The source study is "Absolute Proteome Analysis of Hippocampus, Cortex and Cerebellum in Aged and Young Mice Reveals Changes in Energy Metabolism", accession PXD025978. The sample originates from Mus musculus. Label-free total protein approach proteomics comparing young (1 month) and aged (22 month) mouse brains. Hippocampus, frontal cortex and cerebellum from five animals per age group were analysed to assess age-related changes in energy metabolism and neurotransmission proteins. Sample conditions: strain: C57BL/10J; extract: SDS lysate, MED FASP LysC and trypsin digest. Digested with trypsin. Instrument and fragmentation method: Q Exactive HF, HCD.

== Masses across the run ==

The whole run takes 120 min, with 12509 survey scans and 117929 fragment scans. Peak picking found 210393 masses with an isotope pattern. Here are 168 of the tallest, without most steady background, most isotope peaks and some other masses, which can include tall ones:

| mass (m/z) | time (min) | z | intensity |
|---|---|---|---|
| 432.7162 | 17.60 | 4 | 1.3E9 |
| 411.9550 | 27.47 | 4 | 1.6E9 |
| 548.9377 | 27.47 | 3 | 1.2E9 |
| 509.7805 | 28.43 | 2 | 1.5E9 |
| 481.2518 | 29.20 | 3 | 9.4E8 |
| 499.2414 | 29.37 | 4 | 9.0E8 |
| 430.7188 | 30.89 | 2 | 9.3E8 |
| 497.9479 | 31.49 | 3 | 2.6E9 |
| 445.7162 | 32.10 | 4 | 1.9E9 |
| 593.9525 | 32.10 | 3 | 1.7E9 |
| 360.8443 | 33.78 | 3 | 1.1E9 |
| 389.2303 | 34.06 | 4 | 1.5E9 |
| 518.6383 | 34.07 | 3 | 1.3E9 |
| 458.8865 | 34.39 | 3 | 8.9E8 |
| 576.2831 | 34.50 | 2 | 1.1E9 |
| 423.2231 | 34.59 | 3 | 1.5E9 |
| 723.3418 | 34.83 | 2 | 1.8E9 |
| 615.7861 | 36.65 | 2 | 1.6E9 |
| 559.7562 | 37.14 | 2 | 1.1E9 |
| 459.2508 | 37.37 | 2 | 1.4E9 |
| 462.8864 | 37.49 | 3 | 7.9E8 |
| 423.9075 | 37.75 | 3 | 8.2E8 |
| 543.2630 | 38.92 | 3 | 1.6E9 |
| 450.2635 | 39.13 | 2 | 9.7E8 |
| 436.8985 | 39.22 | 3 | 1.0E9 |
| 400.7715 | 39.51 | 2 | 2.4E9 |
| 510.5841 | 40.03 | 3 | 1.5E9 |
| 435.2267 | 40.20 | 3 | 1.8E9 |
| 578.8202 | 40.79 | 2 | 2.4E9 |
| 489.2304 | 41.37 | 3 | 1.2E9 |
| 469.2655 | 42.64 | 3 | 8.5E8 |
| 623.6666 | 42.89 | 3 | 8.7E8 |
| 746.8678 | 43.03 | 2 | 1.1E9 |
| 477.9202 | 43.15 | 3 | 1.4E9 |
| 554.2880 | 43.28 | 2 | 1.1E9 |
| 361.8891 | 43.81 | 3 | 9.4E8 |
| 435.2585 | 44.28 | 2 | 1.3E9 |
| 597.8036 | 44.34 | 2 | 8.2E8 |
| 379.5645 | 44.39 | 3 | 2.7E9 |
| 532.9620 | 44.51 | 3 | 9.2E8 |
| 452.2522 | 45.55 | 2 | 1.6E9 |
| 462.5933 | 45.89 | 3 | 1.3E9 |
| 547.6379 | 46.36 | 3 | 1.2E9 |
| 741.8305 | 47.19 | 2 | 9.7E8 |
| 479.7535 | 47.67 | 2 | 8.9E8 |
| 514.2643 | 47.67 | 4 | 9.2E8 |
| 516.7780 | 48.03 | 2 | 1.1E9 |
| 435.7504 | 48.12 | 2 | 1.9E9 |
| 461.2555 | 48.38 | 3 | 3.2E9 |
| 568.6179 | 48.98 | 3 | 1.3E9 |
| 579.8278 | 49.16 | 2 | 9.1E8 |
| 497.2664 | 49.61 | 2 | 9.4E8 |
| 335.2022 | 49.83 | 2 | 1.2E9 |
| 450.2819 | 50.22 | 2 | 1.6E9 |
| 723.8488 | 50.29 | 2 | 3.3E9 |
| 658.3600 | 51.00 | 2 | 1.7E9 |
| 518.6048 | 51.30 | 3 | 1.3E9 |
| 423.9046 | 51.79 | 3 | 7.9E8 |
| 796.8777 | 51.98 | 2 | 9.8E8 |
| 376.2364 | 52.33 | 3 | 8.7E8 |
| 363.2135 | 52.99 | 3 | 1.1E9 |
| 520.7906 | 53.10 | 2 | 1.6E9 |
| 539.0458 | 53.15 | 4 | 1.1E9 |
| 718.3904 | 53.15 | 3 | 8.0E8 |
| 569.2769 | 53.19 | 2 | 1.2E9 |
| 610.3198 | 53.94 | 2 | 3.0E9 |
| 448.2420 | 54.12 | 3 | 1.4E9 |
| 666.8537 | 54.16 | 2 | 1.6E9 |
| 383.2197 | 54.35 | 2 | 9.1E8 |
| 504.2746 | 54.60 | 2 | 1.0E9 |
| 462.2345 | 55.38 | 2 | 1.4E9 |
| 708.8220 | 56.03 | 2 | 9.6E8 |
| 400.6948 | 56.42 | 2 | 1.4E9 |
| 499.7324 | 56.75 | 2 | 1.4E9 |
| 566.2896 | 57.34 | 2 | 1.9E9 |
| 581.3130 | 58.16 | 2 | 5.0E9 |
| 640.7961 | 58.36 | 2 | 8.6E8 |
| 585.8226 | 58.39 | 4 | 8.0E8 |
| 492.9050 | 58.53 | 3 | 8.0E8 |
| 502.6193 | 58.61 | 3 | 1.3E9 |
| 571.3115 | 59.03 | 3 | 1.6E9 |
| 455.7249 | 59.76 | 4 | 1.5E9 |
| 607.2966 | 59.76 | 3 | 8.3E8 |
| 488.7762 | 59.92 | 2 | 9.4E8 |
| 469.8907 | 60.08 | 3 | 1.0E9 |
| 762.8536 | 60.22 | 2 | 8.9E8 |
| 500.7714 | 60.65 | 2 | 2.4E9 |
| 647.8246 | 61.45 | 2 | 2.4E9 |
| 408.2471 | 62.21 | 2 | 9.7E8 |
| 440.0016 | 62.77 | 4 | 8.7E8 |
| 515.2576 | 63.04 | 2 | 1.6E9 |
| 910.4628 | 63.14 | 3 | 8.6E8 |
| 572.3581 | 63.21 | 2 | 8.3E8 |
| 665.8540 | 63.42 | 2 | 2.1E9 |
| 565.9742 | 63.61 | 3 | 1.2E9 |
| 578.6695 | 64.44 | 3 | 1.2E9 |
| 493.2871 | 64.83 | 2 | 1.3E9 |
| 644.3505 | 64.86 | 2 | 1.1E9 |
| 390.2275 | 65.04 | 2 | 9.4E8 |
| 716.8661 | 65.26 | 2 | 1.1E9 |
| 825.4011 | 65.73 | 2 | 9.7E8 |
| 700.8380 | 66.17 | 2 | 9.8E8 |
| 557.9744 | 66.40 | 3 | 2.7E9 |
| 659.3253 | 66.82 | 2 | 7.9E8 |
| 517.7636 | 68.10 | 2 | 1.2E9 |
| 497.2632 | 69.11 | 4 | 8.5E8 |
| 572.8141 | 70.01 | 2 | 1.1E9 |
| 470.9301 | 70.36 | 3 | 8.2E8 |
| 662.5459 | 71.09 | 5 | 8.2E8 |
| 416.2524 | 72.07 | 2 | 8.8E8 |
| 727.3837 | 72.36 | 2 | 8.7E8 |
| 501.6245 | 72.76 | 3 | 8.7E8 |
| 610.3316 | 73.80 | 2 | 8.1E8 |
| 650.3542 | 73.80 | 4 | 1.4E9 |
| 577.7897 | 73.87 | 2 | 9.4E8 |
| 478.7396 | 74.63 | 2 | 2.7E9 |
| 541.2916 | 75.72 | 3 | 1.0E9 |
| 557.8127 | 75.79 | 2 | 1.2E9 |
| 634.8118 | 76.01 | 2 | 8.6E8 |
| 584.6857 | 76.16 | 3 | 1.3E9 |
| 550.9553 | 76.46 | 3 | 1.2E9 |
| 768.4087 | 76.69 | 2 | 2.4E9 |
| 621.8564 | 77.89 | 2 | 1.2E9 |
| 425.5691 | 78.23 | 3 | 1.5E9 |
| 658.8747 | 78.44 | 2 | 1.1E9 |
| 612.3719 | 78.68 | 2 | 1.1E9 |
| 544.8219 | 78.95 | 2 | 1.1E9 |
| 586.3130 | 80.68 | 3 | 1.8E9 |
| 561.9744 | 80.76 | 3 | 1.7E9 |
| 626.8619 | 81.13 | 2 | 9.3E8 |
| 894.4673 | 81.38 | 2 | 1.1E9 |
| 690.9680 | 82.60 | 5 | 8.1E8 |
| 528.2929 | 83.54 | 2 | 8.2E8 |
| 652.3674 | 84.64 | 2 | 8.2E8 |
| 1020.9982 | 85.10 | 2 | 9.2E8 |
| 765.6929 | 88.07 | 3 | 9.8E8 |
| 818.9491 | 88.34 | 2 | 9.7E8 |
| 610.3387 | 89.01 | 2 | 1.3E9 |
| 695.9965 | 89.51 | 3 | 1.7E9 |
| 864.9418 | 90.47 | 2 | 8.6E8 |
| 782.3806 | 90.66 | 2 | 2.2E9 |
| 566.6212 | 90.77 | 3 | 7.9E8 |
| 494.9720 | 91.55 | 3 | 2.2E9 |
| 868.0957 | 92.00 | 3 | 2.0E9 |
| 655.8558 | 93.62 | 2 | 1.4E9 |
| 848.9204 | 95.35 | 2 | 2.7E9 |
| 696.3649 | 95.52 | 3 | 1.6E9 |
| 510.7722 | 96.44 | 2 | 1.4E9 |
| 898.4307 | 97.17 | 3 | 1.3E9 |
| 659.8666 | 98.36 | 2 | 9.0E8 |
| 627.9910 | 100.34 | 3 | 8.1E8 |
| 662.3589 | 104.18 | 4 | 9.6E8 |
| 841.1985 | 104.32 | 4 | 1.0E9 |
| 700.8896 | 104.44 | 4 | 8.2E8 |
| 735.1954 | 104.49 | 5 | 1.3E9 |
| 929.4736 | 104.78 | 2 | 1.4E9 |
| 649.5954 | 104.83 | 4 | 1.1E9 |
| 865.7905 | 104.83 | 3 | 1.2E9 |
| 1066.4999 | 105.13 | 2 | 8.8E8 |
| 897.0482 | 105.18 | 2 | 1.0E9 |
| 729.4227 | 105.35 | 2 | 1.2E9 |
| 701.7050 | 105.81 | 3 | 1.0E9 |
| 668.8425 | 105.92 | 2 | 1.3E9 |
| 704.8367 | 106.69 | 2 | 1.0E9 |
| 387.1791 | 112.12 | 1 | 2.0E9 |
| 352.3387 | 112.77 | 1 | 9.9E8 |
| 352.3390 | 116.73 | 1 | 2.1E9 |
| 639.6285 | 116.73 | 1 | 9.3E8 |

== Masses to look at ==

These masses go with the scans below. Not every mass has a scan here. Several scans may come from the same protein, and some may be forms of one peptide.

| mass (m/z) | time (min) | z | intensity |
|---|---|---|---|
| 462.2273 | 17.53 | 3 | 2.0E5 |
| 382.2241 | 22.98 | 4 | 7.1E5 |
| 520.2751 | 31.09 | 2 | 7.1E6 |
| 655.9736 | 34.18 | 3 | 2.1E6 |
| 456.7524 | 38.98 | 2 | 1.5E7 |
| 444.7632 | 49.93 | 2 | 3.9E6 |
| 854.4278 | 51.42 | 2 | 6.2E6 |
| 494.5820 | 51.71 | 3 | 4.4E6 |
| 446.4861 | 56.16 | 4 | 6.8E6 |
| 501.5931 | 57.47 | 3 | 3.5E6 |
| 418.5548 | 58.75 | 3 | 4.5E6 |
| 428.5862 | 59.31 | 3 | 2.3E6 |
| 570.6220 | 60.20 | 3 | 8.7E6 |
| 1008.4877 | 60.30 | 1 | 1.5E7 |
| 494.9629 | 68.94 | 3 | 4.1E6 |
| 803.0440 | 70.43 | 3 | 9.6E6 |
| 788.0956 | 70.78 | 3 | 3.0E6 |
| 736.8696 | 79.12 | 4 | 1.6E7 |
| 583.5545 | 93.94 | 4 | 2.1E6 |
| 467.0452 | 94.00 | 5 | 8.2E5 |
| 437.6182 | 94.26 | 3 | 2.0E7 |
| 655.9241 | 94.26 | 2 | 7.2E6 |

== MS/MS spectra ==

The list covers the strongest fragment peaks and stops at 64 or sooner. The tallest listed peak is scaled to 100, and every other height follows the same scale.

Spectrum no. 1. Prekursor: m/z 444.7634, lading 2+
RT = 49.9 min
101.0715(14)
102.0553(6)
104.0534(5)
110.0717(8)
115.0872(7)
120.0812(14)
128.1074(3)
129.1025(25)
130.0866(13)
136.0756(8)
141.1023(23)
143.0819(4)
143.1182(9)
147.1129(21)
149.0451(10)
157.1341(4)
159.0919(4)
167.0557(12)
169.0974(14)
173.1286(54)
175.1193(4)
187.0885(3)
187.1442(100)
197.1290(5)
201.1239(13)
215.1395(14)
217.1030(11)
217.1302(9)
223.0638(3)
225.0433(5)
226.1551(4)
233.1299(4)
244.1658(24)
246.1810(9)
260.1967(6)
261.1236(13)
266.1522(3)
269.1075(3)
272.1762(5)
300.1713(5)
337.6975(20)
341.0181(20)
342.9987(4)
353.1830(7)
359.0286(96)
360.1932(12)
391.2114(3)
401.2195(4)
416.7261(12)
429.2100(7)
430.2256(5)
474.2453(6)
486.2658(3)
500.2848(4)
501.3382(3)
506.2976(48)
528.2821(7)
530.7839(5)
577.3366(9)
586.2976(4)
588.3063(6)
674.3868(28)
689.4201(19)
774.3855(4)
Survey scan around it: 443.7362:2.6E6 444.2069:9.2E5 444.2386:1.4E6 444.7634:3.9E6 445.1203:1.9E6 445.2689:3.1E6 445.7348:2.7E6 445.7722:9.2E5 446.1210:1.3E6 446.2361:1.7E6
Matched peaks: a2 187.14 | y4 506.30 | y6 674.39 | y1-H2O 129.10 | y1 147.11 | y6^2 337.70 | b2 215.14 | y1-NH3 130.09 | int(PYV) 360.19 | y5 577.34 | y2 246.18 | imm Y 136.08 | int(PAPYV) 528.28 | int(PAPY) 429.21 | b2-H2O 197.13 | int(PAP) 266.15
Top candidate: TLPAPYVK
Assignment confidence: 99%
Protein: Regulating synaptic membrane exocytosis protein 2 (Rims2, Q9EQZ7)

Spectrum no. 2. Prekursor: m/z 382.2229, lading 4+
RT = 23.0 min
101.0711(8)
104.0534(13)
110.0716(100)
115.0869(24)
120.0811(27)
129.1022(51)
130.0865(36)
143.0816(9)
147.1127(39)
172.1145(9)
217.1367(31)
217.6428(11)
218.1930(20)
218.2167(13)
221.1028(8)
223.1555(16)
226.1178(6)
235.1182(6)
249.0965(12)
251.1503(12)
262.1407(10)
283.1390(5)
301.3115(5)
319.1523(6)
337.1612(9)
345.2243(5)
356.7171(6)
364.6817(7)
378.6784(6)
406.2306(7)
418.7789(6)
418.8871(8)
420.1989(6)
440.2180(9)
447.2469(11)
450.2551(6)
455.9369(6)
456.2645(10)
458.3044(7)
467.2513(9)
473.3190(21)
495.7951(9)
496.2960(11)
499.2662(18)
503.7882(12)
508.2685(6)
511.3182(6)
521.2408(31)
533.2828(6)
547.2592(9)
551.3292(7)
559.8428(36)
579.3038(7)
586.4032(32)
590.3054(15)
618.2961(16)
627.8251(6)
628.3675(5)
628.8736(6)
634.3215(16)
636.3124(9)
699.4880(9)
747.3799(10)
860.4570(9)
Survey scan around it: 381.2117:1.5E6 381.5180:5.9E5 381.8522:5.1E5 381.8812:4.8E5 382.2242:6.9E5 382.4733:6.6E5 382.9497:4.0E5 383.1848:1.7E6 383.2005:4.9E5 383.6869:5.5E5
Matched peaks: imm H 110.07 | y1-H2O 129.10 | y1 147.11 | y10^2 559.84 | y1-NH3 130.09 | y5 586.40 | a2 115.09 | y4 473.32 | int(AQH) 337.16 | y6 699.49 | b2 143.08 | imm Q 101.07 | y10-NH3^2 551.33 | int(PGQHL) 533.28 | y11^2 iso1 628.87 | y7^2 418.78 | int(QHPG) 420.20 | y9^2 511.32 | int(PGQ) 283.14 | y11^2 628.37
Top candidate: AAQHPGQHLIGLRK
Assignment confidence: 99%
Protein: Vezatin (Vezt, Q3ZK22)

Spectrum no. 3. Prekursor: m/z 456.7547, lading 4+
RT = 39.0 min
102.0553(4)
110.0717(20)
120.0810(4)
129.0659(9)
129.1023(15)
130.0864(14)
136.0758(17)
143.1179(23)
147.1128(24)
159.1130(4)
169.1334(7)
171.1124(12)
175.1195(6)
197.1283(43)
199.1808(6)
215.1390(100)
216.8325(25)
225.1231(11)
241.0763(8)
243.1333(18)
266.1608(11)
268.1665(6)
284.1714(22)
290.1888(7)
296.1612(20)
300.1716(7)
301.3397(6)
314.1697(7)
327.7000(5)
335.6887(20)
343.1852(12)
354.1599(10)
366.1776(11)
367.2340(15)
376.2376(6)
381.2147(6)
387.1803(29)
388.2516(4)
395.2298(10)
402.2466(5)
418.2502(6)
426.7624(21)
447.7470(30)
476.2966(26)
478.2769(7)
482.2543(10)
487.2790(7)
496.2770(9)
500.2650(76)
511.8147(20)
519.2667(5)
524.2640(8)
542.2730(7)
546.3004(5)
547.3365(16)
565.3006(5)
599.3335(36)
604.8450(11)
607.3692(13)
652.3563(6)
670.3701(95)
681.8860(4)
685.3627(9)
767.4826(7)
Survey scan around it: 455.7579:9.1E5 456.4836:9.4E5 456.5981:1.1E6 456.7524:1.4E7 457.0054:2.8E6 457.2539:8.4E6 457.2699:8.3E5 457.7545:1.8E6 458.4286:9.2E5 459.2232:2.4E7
Matched peaks: b2 197.13 | y8^2 476.30 | y7^2 426.76 | y9^2 511.81 | imm H 110.07 | y10^2 547.34 | b7^2 366.18 | y11^2 604.85 | a2 169.13 | y1 175.12 | y7-NH3^2 418.25 | y6^2 376.24 | b5 519.27 | y13^2 681.89
Top candidate: PVHQGPDAAVTGHIRIR
Assignment confidence: 99%
Protein: Coatomer subunit beta (Copb1, Q9JIF7)

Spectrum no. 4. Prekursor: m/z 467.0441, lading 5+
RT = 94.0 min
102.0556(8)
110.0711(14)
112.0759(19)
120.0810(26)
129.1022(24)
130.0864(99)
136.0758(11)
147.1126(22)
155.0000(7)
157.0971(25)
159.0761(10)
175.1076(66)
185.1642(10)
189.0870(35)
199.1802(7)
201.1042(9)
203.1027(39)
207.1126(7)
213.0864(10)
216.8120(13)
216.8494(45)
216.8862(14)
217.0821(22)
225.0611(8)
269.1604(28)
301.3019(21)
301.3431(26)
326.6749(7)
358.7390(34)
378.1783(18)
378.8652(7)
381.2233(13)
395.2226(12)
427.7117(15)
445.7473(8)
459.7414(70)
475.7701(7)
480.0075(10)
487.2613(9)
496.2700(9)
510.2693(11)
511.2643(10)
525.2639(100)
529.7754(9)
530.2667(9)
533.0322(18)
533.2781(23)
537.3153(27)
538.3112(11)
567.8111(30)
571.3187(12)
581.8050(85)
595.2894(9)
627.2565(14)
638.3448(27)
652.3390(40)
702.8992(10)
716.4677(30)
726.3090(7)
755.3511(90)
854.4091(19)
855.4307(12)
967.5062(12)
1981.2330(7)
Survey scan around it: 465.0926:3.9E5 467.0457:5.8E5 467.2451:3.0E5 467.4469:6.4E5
Matched peaks: y1-NH3 130.09 | y6 755.35 | a2 175.11 | y5 652.34 | b2 203.10 | y4^2 269.16 | y4 537.32 | y1-H2O 129.10 | y1 147.11 | y7 854.41 | y6^2 378.18 | y7^2 427.71 | imm H 110.07 | y8 967.51 | imm Y 136.08 | b9-H2O^2 487.26 | b9^2 496.27 | imm E 102.06 | y5^2 326.67
Top candidate: TTPDGRLLHEMILVCDAYRK
Assignment confidence: 90%
Protein: Coatomer subunit beta (Copb1, Q9JIF7)

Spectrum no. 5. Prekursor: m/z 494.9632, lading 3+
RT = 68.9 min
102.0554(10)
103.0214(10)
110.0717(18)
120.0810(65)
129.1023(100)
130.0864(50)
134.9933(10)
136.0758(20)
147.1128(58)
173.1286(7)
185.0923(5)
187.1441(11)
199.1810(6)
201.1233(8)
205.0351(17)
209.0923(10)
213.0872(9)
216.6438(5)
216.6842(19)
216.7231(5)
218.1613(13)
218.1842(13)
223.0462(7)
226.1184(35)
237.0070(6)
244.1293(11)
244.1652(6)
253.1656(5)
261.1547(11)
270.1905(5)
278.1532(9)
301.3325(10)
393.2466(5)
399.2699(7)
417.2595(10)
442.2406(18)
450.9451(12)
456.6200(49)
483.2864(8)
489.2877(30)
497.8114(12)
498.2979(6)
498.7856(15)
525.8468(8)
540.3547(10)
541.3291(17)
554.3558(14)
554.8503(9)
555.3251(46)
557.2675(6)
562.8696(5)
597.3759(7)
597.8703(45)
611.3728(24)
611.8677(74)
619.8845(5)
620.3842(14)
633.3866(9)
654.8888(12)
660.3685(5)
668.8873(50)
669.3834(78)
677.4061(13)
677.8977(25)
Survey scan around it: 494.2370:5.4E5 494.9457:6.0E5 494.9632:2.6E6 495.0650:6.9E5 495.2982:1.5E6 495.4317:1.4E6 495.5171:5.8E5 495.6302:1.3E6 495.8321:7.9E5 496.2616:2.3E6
Matched peaks: y1-H2O 129.10 | b12^2 iso1 669.38 | b11^2 611.87 | y1 147.11 | y1-NH3 130.09 | b12^2 668.89 | y12^3 456.62 | b10^2 555.33 | prec-NH3^3 489.29 | b8^2 442.24 | b9^2 498.79 | y2 261.15 | y2-NH3 244.13 | y10^3 399.27 | y4^2 244.17 | b5 557.27 | b12-NH3^2 660.37
Top candidate: DGDRLIGRILLNK
Assignment confidence: 99%
Protein: Regulating synaptic membrane exocytosis protein 2 (Rims2, Q9EQZ7)

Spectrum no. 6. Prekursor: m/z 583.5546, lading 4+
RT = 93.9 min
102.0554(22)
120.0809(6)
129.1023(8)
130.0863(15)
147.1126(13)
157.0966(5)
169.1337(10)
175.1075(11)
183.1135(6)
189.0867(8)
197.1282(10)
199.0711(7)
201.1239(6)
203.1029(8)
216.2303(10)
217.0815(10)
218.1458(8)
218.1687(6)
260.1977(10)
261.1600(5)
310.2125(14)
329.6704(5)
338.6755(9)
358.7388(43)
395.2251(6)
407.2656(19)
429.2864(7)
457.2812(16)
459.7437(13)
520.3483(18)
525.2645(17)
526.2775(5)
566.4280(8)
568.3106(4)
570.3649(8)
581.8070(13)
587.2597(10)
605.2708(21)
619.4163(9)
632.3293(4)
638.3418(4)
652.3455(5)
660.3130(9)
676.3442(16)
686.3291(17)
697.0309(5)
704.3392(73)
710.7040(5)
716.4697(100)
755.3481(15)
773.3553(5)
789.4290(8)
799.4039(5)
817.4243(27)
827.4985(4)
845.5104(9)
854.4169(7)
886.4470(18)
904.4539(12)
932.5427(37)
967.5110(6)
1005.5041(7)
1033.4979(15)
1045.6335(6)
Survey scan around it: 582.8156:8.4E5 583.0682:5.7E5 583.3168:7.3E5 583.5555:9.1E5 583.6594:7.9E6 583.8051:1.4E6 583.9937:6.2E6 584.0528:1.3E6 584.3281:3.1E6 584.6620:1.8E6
Same neutral mass as scan 4, at another charge and at about the same time. Recurring here: scan 4's b2, y1, y5, y6, y7 and y8.
Matched peaks: imm E 102.06 | y1-NH3 130.09 | y6 755.35 | y1 147.11 | a2 175.11 | b2 203.10 | y1-H2O 129.10 | y7 854.42 | y8 967.51 | y5 652.35
Top candidate: TTPDGRLLHEMILVCDAYRK
Assignment confidence: 90%
Protein: Coatomer subunit beta (Copb1, Q9JIF7)

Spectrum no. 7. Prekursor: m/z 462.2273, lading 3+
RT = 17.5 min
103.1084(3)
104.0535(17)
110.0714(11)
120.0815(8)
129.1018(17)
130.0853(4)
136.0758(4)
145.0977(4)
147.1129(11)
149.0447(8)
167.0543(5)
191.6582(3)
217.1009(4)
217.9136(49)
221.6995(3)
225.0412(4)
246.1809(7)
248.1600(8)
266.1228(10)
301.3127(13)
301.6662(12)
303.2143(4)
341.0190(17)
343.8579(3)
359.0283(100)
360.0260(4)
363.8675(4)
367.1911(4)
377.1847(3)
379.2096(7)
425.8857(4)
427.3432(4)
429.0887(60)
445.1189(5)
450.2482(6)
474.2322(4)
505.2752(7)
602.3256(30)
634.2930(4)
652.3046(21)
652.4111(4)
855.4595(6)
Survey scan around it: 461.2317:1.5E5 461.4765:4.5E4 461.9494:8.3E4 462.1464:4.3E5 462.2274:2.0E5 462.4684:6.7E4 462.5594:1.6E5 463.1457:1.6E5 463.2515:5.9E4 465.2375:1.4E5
Matched peaks: y5 602.33 | b6 652.30 | imm M 104.05 | y1-H2O 129.10 | y5^2 301.67 | imm H 110.07 | y1 147.11 | b2 266.12 | b3 379.21 | y4 505.28 | b4 450.25 | y6^2 367.19 | b6-H2O 634.29 | y2 303.21 | y1-NH3 130.09
Top candidate: HQIASDMPSDRK
Assignment confidence: 99%
Protein: Regulating synaptic membrane exocytosis protein 2 (Rims2, Q9EQZ7)

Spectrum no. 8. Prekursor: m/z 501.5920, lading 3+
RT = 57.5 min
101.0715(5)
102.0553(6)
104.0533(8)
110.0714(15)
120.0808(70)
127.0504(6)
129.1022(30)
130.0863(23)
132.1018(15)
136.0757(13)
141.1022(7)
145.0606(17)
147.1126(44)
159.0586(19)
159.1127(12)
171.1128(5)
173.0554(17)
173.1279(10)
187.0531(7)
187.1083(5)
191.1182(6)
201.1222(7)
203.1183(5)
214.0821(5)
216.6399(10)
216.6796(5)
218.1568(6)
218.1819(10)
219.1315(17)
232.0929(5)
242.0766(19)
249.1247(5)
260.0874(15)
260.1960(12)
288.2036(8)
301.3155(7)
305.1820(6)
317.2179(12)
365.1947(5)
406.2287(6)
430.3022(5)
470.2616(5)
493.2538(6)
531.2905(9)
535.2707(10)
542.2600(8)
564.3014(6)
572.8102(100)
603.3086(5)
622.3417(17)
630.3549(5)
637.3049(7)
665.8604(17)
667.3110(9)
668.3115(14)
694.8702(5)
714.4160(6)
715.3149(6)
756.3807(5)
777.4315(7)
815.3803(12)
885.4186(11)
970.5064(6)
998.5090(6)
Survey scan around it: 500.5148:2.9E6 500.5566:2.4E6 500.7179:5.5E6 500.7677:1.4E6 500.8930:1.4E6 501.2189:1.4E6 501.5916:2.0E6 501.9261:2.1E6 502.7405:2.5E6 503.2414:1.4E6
Matched peaks: y11^2 572.81 | y1 147.11 | y1-H2O 129.10 | y1-NH3 130.09 | b3-H2O 242.08 | y12^2 622.34 | y13^2 665.86 | b2 173.06 | a2 145.06 | b3 260.09 | y3 317.22 | y2 260.20 | y3^2 159.11 | imm M 104.05 | y11-NH3^2 564.30 | a3 232.09 | int(SV) 187.11 | int(LG) 171.11 | y4 430.30
Top candidate: DGSVPRDSGAMLGLK
Assignment confidence: 99%
Protein: Regulating synaptic membrane exocytosis protein 2 (Rims2, Q9EQZ7)

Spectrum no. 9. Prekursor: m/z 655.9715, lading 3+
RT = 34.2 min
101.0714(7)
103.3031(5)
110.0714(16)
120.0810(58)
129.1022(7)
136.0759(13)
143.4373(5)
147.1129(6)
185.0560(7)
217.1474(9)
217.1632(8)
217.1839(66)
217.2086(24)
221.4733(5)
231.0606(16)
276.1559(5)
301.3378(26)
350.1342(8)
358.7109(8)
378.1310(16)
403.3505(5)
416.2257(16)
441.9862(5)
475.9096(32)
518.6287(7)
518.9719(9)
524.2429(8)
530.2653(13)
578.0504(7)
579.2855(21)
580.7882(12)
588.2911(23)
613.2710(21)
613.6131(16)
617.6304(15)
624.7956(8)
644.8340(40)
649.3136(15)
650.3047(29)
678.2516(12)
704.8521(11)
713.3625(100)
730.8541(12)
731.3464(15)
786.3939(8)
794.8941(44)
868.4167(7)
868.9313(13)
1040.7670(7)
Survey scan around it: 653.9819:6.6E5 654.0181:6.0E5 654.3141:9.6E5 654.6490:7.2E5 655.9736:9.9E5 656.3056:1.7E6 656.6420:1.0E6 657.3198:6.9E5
Matched peaks: y11^2 713.36 | imm F 120.08 | y12^2 794.89 | y10^2 644.83 | y9^2 588.29 | y9-H2O^2 579.29 | y6^2 416.23 | b3 378.13 | b2 231.06 | imm H 110.07 | y14^3 617.63 | imm Y 136.08 | y12^3 530.27 | b5 678.25 | y11-NH3^2 704.85 | y5^2 358.71 | a3 350.13 | y1-H2O 129.10 | imm Q 101.07 | y1 147.11
Top candidate: DDFYHLSQEDRERQK
Assignment confidence: 99%
Protein: Vezatin (Vezt, Q3ZK22)

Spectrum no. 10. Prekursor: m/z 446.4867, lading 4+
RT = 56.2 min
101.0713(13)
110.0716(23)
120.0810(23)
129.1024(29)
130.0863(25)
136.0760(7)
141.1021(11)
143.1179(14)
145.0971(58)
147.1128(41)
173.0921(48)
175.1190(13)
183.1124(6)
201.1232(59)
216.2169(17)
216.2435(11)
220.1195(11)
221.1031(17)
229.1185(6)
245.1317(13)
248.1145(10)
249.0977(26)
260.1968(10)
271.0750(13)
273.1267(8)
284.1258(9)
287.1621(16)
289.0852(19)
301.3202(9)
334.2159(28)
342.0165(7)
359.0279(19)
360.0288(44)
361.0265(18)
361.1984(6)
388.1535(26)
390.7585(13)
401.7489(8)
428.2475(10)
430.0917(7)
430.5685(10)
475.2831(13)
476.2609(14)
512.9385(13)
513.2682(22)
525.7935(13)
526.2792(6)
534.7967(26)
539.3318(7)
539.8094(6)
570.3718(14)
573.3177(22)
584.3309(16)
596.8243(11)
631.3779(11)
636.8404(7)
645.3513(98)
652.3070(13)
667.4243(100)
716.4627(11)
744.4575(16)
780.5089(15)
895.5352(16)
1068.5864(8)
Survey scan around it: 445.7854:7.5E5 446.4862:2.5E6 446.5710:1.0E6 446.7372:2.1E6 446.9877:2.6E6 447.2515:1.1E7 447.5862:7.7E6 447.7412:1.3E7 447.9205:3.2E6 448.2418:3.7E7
Matched peaks: y11^2 645.35 | a2 201.12 | imm H 110.07 | imm F 120.08 | y12^3 476.26 | imm Q 101.07 | y1 175.12 | y8^2 475.28 | y10^2 596.82 | y11^3 430.57 | y7^2 401.75 | y11-NH3^2 636.84 | y9^2 539.81 | b2 229.12
Top candidate: DLQHPNEFIRGSTLR
Assignment confidence: 99%
Protein: Coatomer subunit beta (Copb1, Q9JIF7)

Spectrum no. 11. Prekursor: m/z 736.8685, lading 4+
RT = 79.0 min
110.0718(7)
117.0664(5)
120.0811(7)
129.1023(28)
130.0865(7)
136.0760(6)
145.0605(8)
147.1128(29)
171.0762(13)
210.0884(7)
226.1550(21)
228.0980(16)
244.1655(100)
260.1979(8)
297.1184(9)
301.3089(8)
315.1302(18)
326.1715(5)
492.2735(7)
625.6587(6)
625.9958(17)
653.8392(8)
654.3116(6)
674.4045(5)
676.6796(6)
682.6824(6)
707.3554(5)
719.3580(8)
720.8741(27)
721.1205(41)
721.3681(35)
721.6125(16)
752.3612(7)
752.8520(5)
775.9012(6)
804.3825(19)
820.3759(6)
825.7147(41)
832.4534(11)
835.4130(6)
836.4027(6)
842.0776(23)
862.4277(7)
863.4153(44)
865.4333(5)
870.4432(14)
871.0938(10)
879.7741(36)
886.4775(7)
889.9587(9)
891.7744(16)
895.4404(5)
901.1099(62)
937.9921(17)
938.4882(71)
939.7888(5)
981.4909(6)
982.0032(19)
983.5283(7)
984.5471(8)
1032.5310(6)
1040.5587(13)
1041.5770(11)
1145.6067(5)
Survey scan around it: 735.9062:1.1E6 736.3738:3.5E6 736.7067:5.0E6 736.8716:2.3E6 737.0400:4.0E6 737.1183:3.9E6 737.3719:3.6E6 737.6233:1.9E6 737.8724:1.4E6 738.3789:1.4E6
Matched peaks: none
Top candidate: unassigned

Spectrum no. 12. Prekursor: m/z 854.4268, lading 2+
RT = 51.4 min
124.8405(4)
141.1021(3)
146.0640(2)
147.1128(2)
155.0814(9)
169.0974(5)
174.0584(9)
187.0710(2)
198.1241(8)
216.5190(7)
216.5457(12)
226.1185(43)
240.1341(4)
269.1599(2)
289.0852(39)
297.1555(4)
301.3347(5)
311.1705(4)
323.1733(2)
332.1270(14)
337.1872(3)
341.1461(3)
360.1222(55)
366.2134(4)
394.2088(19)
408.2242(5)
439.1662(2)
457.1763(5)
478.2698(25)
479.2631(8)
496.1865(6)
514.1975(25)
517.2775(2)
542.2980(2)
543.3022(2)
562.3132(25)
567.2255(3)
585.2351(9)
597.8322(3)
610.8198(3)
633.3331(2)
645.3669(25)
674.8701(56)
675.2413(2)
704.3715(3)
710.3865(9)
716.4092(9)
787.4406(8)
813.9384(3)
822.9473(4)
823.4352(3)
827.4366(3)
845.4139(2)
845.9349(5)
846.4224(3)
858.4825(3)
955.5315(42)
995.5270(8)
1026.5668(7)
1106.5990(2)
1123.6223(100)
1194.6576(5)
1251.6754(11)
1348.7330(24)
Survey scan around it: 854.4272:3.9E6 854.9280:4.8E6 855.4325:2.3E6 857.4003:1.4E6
Matched peaks: y12 1123.62 | y15^2 674.87 | b3 360.12 | int(APG) 226.12 | y10 955.53 | b2 289.09 | y12^2 562.31 | y6 645.37 | b5 514.20 | y10^2 478.27 | y15 1348.73 | int(PGAPA) 394.21 | a3 332.13 | y14 1251.68 | int(PG) 155.08 | y16^2 710.39 | b1 174.06 | y7 716.41 | b6 585.24 | y8 787.44 | int(PAPAAA) 479.26 | y11 1026.57 | b5-H2O 496.19 | int(AP) 169.10 | b4 457.18 | int(PAPAA) 408.22 | y13 1194.66 | int(APGA) 297.16 | int(APAA) 311.17 | int(APA) 240.13 | int(DAPG) 341.15 | y13^2 597.83 | int(AP-CO) 141.10 | int(APAP) 337.19 | y9 858.48 | b6-H2O 567.23 | b4-H2O 439.17 | y12-NH3 1106.60 | a1 146.06 | int(DA) 187.07 | y1 147.11 | int(PGAP) 323.17
Top candidate: (+42.01)-MDAPGAPAPAAAPSSARK
Assignment confidence: 99%
Protein: Rho-related GTP-binding protein RhoF (Rhof, Q8BYP3)

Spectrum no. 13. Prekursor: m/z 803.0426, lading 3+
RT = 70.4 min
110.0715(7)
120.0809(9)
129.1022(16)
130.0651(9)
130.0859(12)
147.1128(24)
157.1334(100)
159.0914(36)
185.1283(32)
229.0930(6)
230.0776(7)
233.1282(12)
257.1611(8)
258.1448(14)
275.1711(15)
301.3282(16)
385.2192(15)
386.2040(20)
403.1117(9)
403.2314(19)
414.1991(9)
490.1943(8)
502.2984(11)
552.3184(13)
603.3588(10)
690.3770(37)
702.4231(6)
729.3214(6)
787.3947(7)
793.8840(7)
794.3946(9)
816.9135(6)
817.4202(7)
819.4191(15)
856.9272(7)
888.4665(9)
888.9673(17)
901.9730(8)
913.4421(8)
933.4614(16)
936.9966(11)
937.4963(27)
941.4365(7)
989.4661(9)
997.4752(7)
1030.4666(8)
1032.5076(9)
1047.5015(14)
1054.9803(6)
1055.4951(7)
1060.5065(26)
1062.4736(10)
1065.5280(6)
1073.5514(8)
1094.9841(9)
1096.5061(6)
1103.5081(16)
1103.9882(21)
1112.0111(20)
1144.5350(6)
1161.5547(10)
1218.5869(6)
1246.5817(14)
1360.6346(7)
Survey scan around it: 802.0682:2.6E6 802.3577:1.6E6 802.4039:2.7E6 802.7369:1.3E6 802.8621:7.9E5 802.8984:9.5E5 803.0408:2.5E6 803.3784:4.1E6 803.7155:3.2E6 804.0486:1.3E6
Matched peaks: a2 157.13 | y6 690.38 | imm W 159.09 | b2 185.13 | b9 1060.51 | y1 147.11 | y18^2 1112.01 | y3-NH3 386.20 | y3 403.23 | y18-NH3^2 1103.51 | y8 933.46 | y1-H2O 129.10 | y7 819.42 | y3-H2O 385.22 | y2 275.17 | b10 1246.58 | y9 1047.50 | y2-NH3 258.14 | y1-NH3 130.09 | y4 502.30 | y10 1161.55 | imm F 120.08 | a9 1032.51 | b4 414.20 | y2-H2O 257.16 | b8 913.44 | y9-NH3 1030.47 | y16^2 997.48 | int(ND) 230.08 | b11 1360.63 | y17^2 1054.98 | y10-NH3 1144.54 | b12-NH3^2 729.32 | int(NN) 229.09 | a10 1218.59
Top candidate: AINDLDRDFWNNNESTVQQK
Assignment confidence: 90%
Protein: Isoform 3 of Synaptotagmin-7 (Syt7, Q9R0N7-3) (or a close relative)

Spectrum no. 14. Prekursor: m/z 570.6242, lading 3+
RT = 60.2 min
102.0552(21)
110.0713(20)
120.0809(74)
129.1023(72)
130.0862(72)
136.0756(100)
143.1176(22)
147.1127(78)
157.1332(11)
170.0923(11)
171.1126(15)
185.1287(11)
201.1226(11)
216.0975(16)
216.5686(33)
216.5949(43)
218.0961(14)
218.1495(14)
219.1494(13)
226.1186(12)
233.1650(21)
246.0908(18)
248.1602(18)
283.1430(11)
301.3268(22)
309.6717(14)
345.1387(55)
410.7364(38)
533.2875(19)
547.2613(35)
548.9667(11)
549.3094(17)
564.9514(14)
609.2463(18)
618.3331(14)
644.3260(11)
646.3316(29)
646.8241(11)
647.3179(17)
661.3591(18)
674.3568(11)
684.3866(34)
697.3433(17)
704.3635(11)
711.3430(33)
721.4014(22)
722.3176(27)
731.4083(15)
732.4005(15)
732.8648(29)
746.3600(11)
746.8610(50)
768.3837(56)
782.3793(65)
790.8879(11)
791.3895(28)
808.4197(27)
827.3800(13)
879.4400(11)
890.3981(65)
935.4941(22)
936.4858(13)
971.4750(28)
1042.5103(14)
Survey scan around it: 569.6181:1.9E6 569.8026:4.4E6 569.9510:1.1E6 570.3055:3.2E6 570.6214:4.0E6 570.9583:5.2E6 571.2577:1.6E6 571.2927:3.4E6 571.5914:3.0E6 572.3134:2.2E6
Matched peaks: y1 147.11 | imm F 120.08 | y1-NH3 130.09 | y1-H2O 129.10 | b13^2 782.38 | b7 890.40 | b12^2 746.86 | y7^2 410.74 | b4 547.26 | b11^2 711.34 | b5 646.33 | y8 935.49 | y6 721.40 | imm E 102.06 | y2 218.15 | a5 618.33 | prec-NH3^3 564.95 | b10^2 646.82 | y2-NH3 201.12
Top candidate: FRENVEDVFREAAK
Assignment confidence: 99%
Protein: Rho-related GTP-binding protein RhoF (Rhof, Q8BYP3)

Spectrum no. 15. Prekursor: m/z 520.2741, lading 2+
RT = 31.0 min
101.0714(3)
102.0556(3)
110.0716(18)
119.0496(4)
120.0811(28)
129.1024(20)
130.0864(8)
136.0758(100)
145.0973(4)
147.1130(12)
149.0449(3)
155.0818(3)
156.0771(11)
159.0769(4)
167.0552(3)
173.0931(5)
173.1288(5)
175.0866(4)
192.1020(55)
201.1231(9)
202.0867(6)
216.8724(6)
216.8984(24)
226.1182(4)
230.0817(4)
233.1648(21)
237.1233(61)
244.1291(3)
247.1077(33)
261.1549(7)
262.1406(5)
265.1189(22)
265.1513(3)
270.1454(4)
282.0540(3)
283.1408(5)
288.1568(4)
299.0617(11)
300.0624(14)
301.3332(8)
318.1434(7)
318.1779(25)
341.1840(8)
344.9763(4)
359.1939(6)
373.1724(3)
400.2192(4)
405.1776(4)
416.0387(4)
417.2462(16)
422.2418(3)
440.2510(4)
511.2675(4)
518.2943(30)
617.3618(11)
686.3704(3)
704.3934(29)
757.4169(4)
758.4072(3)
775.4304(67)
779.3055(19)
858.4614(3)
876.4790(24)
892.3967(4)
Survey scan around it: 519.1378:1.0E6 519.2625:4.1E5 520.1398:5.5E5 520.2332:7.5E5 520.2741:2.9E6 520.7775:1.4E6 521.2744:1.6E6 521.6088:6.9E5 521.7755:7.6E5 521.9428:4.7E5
Matched peaks: imm Y 136.08 | y8 775.43 | a2 237.12 | b2-H2O 247.11 | y5 518.29 | y7 704.39 | y3 318.18 | y9 876.48 | b2 265.12 | y1-H2O 129.10 | y4 417.25 | y1 147.11 | y6 617.36 | int(VT) 201.12 | y1-NH3 130.09 | y2 261.15 | b3-H2O 318.14 | int(TASV) 359.19 | int(TA) 173.09 | int(VT-CO) 173.13 | int(AS) 159.08 | b4-H2O 405.18 | prec-H2O^2 511.27 | int(SVT) 288.16 | int(TA-CO) 145.10 | y4-NH3 400.22 | y8-H2O 757.42 | int(SVT-H2O) 270.15 | y8-NH3 758.41 | y9-H2O 858.46 | y2-NH3 244.13 | int(TA-H2O) 155.08
Top candidate: YTASVTVGNK
Assignment confidence: 99%
Protein: Rho-related GTP-binding protein RhoF (Rhof, Q8BYP3)

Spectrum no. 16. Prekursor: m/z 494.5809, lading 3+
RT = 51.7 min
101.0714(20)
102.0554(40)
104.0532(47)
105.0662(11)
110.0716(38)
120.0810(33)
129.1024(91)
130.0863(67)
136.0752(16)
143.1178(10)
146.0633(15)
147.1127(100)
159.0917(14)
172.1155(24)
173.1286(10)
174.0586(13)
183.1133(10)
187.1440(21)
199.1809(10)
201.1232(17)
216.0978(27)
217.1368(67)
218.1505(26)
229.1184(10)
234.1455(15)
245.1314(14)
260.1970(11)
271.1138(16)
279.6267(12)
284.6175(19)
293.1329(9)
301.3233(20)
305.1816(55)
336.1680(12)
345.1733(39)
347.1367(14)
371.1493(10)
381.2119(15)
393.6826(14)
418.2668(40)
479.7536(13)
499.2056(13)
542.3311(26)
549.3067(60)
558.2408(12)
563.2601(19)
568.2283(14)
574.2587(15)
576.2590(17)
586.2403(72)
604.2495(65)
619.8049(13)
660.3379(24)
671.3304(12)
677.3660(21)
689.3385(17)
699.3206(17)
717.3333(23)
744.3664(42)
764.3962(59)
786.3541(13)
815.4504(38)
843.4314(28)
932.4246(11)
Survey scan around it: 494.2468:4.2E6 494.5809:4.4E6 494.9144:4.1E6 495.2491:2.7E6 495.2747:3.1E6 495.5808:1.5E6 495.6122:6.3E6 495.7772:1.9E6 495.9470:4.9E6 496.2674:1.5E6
Matched peaks: y1 147.11 | y1-H2O 129.10 | b5-H2O 586.24 | y1-NH3 130.09 | int(ML-CO) 217.14 | b5 604.25 | y5 549.31 | y7 764.40 | y3 305.18 | imm M 104.05 | a1 102.06 | y4 418.27 | int(QS) 216.10 | y2 218.15 | y6-NH3 660.34 | b6 717.33 | y6 677.37 | imm Q 101.07 | a6 689.34 | a5 576.26 | y2-NH3 201.12 | b6-H2O 699.32 | int(ML) 245.13 | int(SQM) 347.14 | b7-H2O^2 393.68 | b4-H2O 499.21 | b7-H2O 786.35 | b8 932.42 | b3-H2O 371.15
Top candidate: ECRQSLSQMLSAK at M+1
Assignment confidence: 99%
Protein: Coatomer subunit beta (Copb1, Q9JIF7)

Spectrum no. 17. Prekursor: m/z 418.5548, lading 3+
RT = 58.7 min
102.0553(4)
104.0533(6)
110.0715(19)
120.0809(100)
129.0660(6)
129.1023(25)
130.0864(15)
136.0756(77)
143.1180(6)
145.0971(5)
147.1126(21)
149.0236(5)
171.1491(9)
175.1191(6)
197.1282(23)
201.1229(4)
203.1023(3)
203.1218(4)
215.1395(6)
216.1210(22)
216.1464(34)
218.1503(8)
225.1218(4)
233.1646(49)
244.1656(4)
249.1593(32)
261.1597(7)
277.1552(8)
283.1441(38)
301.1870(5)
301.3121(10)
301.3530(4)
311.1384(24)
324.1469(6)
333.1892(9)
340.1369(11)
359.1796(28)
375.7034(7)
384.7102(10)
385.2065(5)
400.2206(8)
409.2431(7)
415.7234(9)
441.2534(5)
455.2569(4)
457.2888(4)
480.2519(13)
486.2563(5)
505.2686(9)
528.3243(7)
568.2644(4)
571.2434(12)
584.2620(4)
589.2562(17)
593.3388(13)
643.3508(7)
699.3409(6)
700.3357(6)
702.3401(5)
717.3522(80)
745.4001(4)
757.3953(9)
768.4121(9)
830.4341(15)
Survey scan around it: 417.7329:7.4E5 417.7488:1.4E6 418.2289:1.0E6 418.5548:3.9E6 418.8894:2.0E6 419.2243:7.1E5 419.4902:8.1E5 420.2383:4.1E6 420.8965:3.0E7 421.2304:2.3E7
Matched peaks: imm F 120.08 | y6 717.35 | imm Y 136.08 | int(FL-CO) 233.16 | int(YF-CO) 283.14 | a2 249.16 | y6^2 359.18 | y1-H2O 129.10 | int(YF) 311.14 | y1 147.11 | y7 830.43 | y1-NH3 130.09 | y8-H2O^2 480.25 | int(PDRSD) 571.24 | y7^2 415.72 | y4 505.27 | b2 277.16 | int(FL) 261.16 | y6-NH3 700.34 | y6-H2O 699.34
Top candidate: IYFLPDRSDK
Assignment confidence: 99%
Protein: Regulating synaptic membrane exocytosis protein 2 (Rims2, Q9EQZ7)

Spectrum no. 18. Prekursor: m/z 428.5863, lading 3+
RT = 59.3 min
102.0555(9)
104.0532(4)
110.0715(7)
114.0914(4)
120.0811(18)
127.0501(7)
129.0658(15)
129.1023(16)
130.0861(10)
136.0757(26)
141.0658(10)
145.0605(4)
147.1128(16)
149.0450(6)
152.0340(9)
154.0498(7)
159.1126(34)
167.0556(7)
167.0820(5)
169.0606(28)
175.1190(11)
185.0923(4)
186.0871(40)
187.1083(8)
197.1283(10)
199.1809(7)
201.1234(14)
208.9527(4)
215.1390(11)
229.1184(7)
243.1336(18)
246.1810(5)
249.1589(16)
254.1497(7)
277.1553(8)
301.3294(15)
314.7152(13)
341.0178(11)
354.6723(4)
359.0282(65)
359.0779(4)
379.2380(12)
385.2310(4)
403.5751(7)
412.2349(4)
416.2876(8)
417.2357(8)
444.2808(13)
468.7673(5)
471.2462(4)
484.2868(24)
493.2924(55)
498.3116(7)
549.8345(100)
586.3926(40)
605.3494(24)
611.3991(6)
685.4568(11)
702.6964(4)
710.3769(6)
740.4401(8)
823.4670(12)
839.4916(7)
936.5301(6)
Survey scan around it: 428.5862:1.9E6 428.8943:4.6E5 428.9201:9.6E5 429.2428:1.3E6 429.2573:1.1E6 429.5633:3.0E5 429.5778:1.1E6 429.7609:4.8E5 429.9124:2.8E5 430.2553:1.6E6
Matched peaks: y9^2 549.83 | y8^2 493.29 | b2 186.09 | b2-NH3 169.06 | y10-NH3^2 605.35 | y8-H2O^2 484.29 | y5^2 314.72 | y6^2 379.24 | y1 175.12 | imm E 102.06 | y6-NH3 740.44 | y4-NH3 498.31 | y5-NH3 611.40 | int(LEVE) 471.25 | y3-NH3 385.23
Top candidate: GQLEVEIIRAR
Assignment confidence: 99%
Protein: Regulating synaptic membrane exocytosis protein 2 (Rims2, Q9EQZ7)

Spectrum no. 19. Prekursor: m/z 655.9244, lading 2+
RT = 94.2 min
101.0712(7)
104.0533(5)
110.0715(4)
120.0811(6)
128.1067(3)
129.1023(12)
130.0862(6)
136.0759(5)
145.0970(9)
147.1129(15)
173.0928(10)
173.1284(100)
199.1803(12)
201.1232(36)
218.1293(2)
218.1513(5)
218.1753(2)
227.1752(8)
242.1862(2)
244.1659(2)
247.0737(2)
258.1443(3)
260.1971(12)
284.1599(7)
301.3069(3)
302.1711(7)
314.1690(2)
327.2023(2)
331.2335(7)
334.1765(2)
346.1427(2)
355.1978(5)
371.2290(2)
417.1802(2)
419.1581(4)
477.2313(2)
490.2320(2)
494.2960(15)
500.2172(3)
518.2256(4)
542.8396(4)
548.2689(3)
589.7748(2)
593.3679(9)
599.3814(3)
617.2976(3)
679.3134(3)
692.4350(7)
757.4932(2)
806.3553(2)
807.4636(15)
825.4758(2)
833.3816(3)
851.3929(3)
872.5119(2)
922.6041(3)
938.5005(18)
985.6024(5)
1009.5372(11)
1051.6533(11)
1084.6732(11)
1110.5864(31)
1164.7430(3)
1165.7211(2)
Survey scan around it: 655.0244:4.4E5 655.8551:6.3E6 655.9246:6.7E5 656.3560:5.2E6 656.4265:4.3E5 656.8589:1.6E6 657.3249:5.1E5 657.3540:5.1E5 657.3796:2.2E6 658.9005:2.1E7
Matched peaks: y1 147.11 | a2 199.18 | y1-H2O 129.10 | y2 260.20 | b9 1051.65 | y9 1084.67 | b2 227.18 | y1-NH3 130.09 | y8 985.60 | y9^2 542.84 | b10 1164.74 | y10^2 599.38 | b8 922.60 | y3-H2O 371.23 | y2-H2O 242.19 | y7 872.51 | y6 757.49
Top candidate: LIVLDRLVELK
Assignment confidence: 99%
Protein: Coatomer subunit beta (Copb1, Q9JIF7)
Further peaks fit a co-eluting peptide: TVTAMDVVYALK (2+, m/z 655.86): b2 201.12 | b3 302.17 | y3 331.23 | y4 494.30 | y5 593.37 | y6 692.44 | y7 807.46 | y8 938.50 | y9 1009.54 | y10 1110.59

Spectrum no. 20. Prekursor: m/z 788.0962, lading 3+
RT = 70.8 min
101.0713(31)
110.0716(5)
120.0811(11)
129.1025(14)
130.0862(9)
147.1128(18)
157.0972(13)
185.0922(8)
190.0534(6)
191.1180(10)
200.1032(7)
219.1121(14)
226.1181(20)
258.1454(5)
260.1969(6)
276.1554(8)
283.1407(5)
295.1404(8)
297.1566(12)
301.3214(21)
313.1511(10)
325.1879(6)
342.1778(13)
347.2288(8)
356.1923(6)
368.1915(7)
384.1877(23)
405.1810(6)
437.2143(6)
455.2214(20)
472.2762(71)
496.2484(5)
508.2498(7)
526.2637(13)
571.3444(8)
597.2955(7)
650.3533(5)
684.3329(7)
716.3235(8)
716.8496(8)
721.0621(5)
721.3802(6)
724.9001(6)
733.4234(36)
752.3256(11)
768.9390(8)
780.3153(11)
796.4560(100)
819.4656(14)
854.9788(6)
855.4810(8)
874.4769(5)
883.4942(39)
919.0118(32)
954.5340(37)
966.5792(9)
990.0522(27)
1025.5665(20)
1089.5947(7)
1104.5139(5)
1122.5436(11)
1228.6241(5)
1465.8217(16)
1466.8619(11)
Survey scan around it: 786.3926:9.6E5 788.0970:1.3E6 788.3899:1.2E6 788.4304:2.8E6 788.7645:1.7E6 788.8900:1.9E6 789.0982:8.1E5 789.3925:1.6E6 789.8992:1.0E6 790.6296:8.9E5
Matched peaks: y17^2 883.49 | y19^2 954.53 | y13^2 733.42 | y18^2 919.01 | imm Q 101.07 | y20^2 990.05 | b4 384.19 | b5 455.22 | y21^2 1025.57 | int(PQ) 226.12 | y1 147.11 | y1-H2O 129.10 | y15^2 819.47 | a2 157.10 | int(QAAA) 342.18 | b6 526.26 | int(PQA) 297.16 | b3 313.15 | y1-NH3 130.09 | y3 347.23 | y14^2 768.94 | y5-NH3 571.34 | b2 185.09 | b3-H2O 295.14 | y16^2 iso1 855.48 | b7 597.30 | y22^2 1089.59 | int(PQAA) 368.19 | b6-H2O 508.25 | int(QA) 200.10 | y16^2 854.98 | b5-H2O 437.21 | y2 260.20 | a4 356.19
Top candidate: SPQAAAAGATAPPTPRDTLQLSIK
Assignment confidence: 99%
Protein: Vezatin (Vezt, Q3ZK22)

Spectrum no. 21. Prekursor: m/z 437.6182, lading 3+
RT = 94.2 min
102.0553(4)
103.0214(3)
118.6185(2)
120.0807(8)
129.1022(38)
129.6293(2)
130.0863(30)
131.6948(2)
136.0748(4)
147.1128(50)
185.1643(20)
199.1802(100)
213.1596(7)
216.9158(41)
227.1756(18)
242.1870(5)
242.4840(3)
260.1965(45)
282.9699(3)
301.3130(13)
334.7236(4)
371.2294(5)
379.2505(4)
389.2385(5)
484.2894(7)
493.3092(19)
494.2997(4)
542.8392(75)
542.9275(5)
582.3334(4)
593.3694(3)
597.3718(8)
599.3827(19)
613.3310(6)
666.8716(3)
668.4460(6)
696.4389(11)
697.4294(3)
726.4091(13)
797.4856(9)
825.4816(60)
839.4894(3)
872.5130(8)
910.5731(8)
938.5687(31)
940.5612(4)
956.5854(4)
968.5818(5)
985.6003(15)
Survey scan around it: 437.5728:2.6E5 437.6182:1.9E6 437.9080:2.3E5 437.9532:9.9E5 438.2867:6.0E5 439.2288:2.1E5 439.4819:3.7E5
Same neutral mass as scan 19, at another charge and at about the same time. The peaks in common include that scan's b2, y1, y2, y7, y8, y9^2 and y10^2.
Matched peaks: a2 199.18 | y9^2 542.84 | y1 147.11 | y2 260.20 | y1-H2O 129.10 | y1-NH3 130.09 | int(IV-CO) 185.16 | y8^2 493.31 | y10^2 599.38 | b2 227.18 | y8 985.60 | y7 872.51 | int(VLDR) 484.29 | int(IV) 213.16 | y2-H2O 242.19 | y3 389.24 | y3-H2O 371.23 | y8-NH3 968.58 | imm E 102.06 | y6^2 379.25
Top candidate: LIVLDRLVELK
Assignment confidence: 99%
Protein: Coatomer subunit beta (Copb1, Q9JIF7)

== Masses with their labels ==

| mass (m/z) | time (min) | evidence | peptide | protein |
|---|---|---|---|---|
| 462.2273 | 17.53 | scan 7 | HQIASDMPSDRK | Rims2 |
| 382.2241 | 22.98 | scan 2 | AAQHPGQHLIGLRK | Vezt |
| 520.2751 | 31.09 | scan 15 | YTASVTVGNK | Rhof |
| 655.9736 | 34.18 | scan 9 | DDFYHLSQEDRERQK | Vezt |
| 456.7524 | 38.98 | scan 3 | PVHQGPDAAVTGHIRIR | Copb1 |
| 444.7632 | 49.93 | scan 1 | TLPAPYVK | Rims2 |
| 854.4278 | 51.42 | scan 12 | (+42.01)-MDAPGAPAPAAAPSSARK | Rhof |
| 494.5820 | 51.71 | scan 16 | ECRQSLSQMLSAK at M+1 | Copb1 |
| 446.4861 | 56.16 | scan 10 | DLQHPNEFIRGSTLR | Copb1 |
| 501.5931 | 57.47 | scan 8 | DGSVPRDSGAMLGLK | Rims2 |
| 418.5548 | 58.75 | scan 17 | IYFLPDRSDK | Rims2 |
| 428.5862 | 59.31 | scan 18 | GQLEVEIIRAR | Rims2 |
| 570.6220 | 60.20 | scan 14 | FRENVEDVFREAAK | Rhof |
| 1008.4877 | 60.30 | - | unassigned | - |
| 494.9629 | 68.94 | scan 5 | DGDRLIGRILLNK | Rims2 |
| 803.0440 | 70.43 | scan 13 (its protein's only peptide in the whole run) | AINDLDRDFWNNNESTVQQK | Syt7 (or a close relative) (rests on one peptide) |
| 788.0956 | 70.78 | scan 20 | SPQAAAAGATAPPTPRDTLQLSIK | Vezt |
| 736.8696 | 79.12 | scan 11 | unassigned | - |
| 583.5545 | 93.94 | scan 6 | TTPDGRLLHEMILVCDAYRK | Copb1 |
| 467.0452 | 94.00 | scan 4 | TTPDGRLLHEMILVCDAYRK | Copb1 |
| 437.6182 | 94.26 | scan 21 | LIVLDRLVELK | Copb1 |
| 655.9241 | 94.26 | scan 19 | LIVLDRLVELK | Copb1 |

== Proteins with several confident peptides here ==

- Scans 1, 5, 7, 8, 17 and 18: 6 peptides of Regulating synaptic membrane exocytosis protein 2 (Rims2, Q9EQZ7). These scans cover residues 263-274, 661-673, 677-691, 856-865, 1389-1399 and 1409-1416 of its 1530 residues.
- Scans 2, 9 and 20: 3 peptides of Vezatin (Vezt, Q3ZK22). These scans cover residues 247-260, 559-573 and 701-724 of its 780 residues.
- Scans 3, 4, 6, 10, 16, 19 and 21: 5 peptides of Coatomer subunit beta (Copb1, Q9JIF7). These scans cover residues 88-122, 299-309, 634-646 and 914-930 of its 953 residues.
- Scans 12, 14 and 15: 3 peptides of Rho-related GTP-binding protein RhoF (Rhof, Q8BYP3). These scans cover residues 1-18, 56-65 and 177-190 of its 211 residues.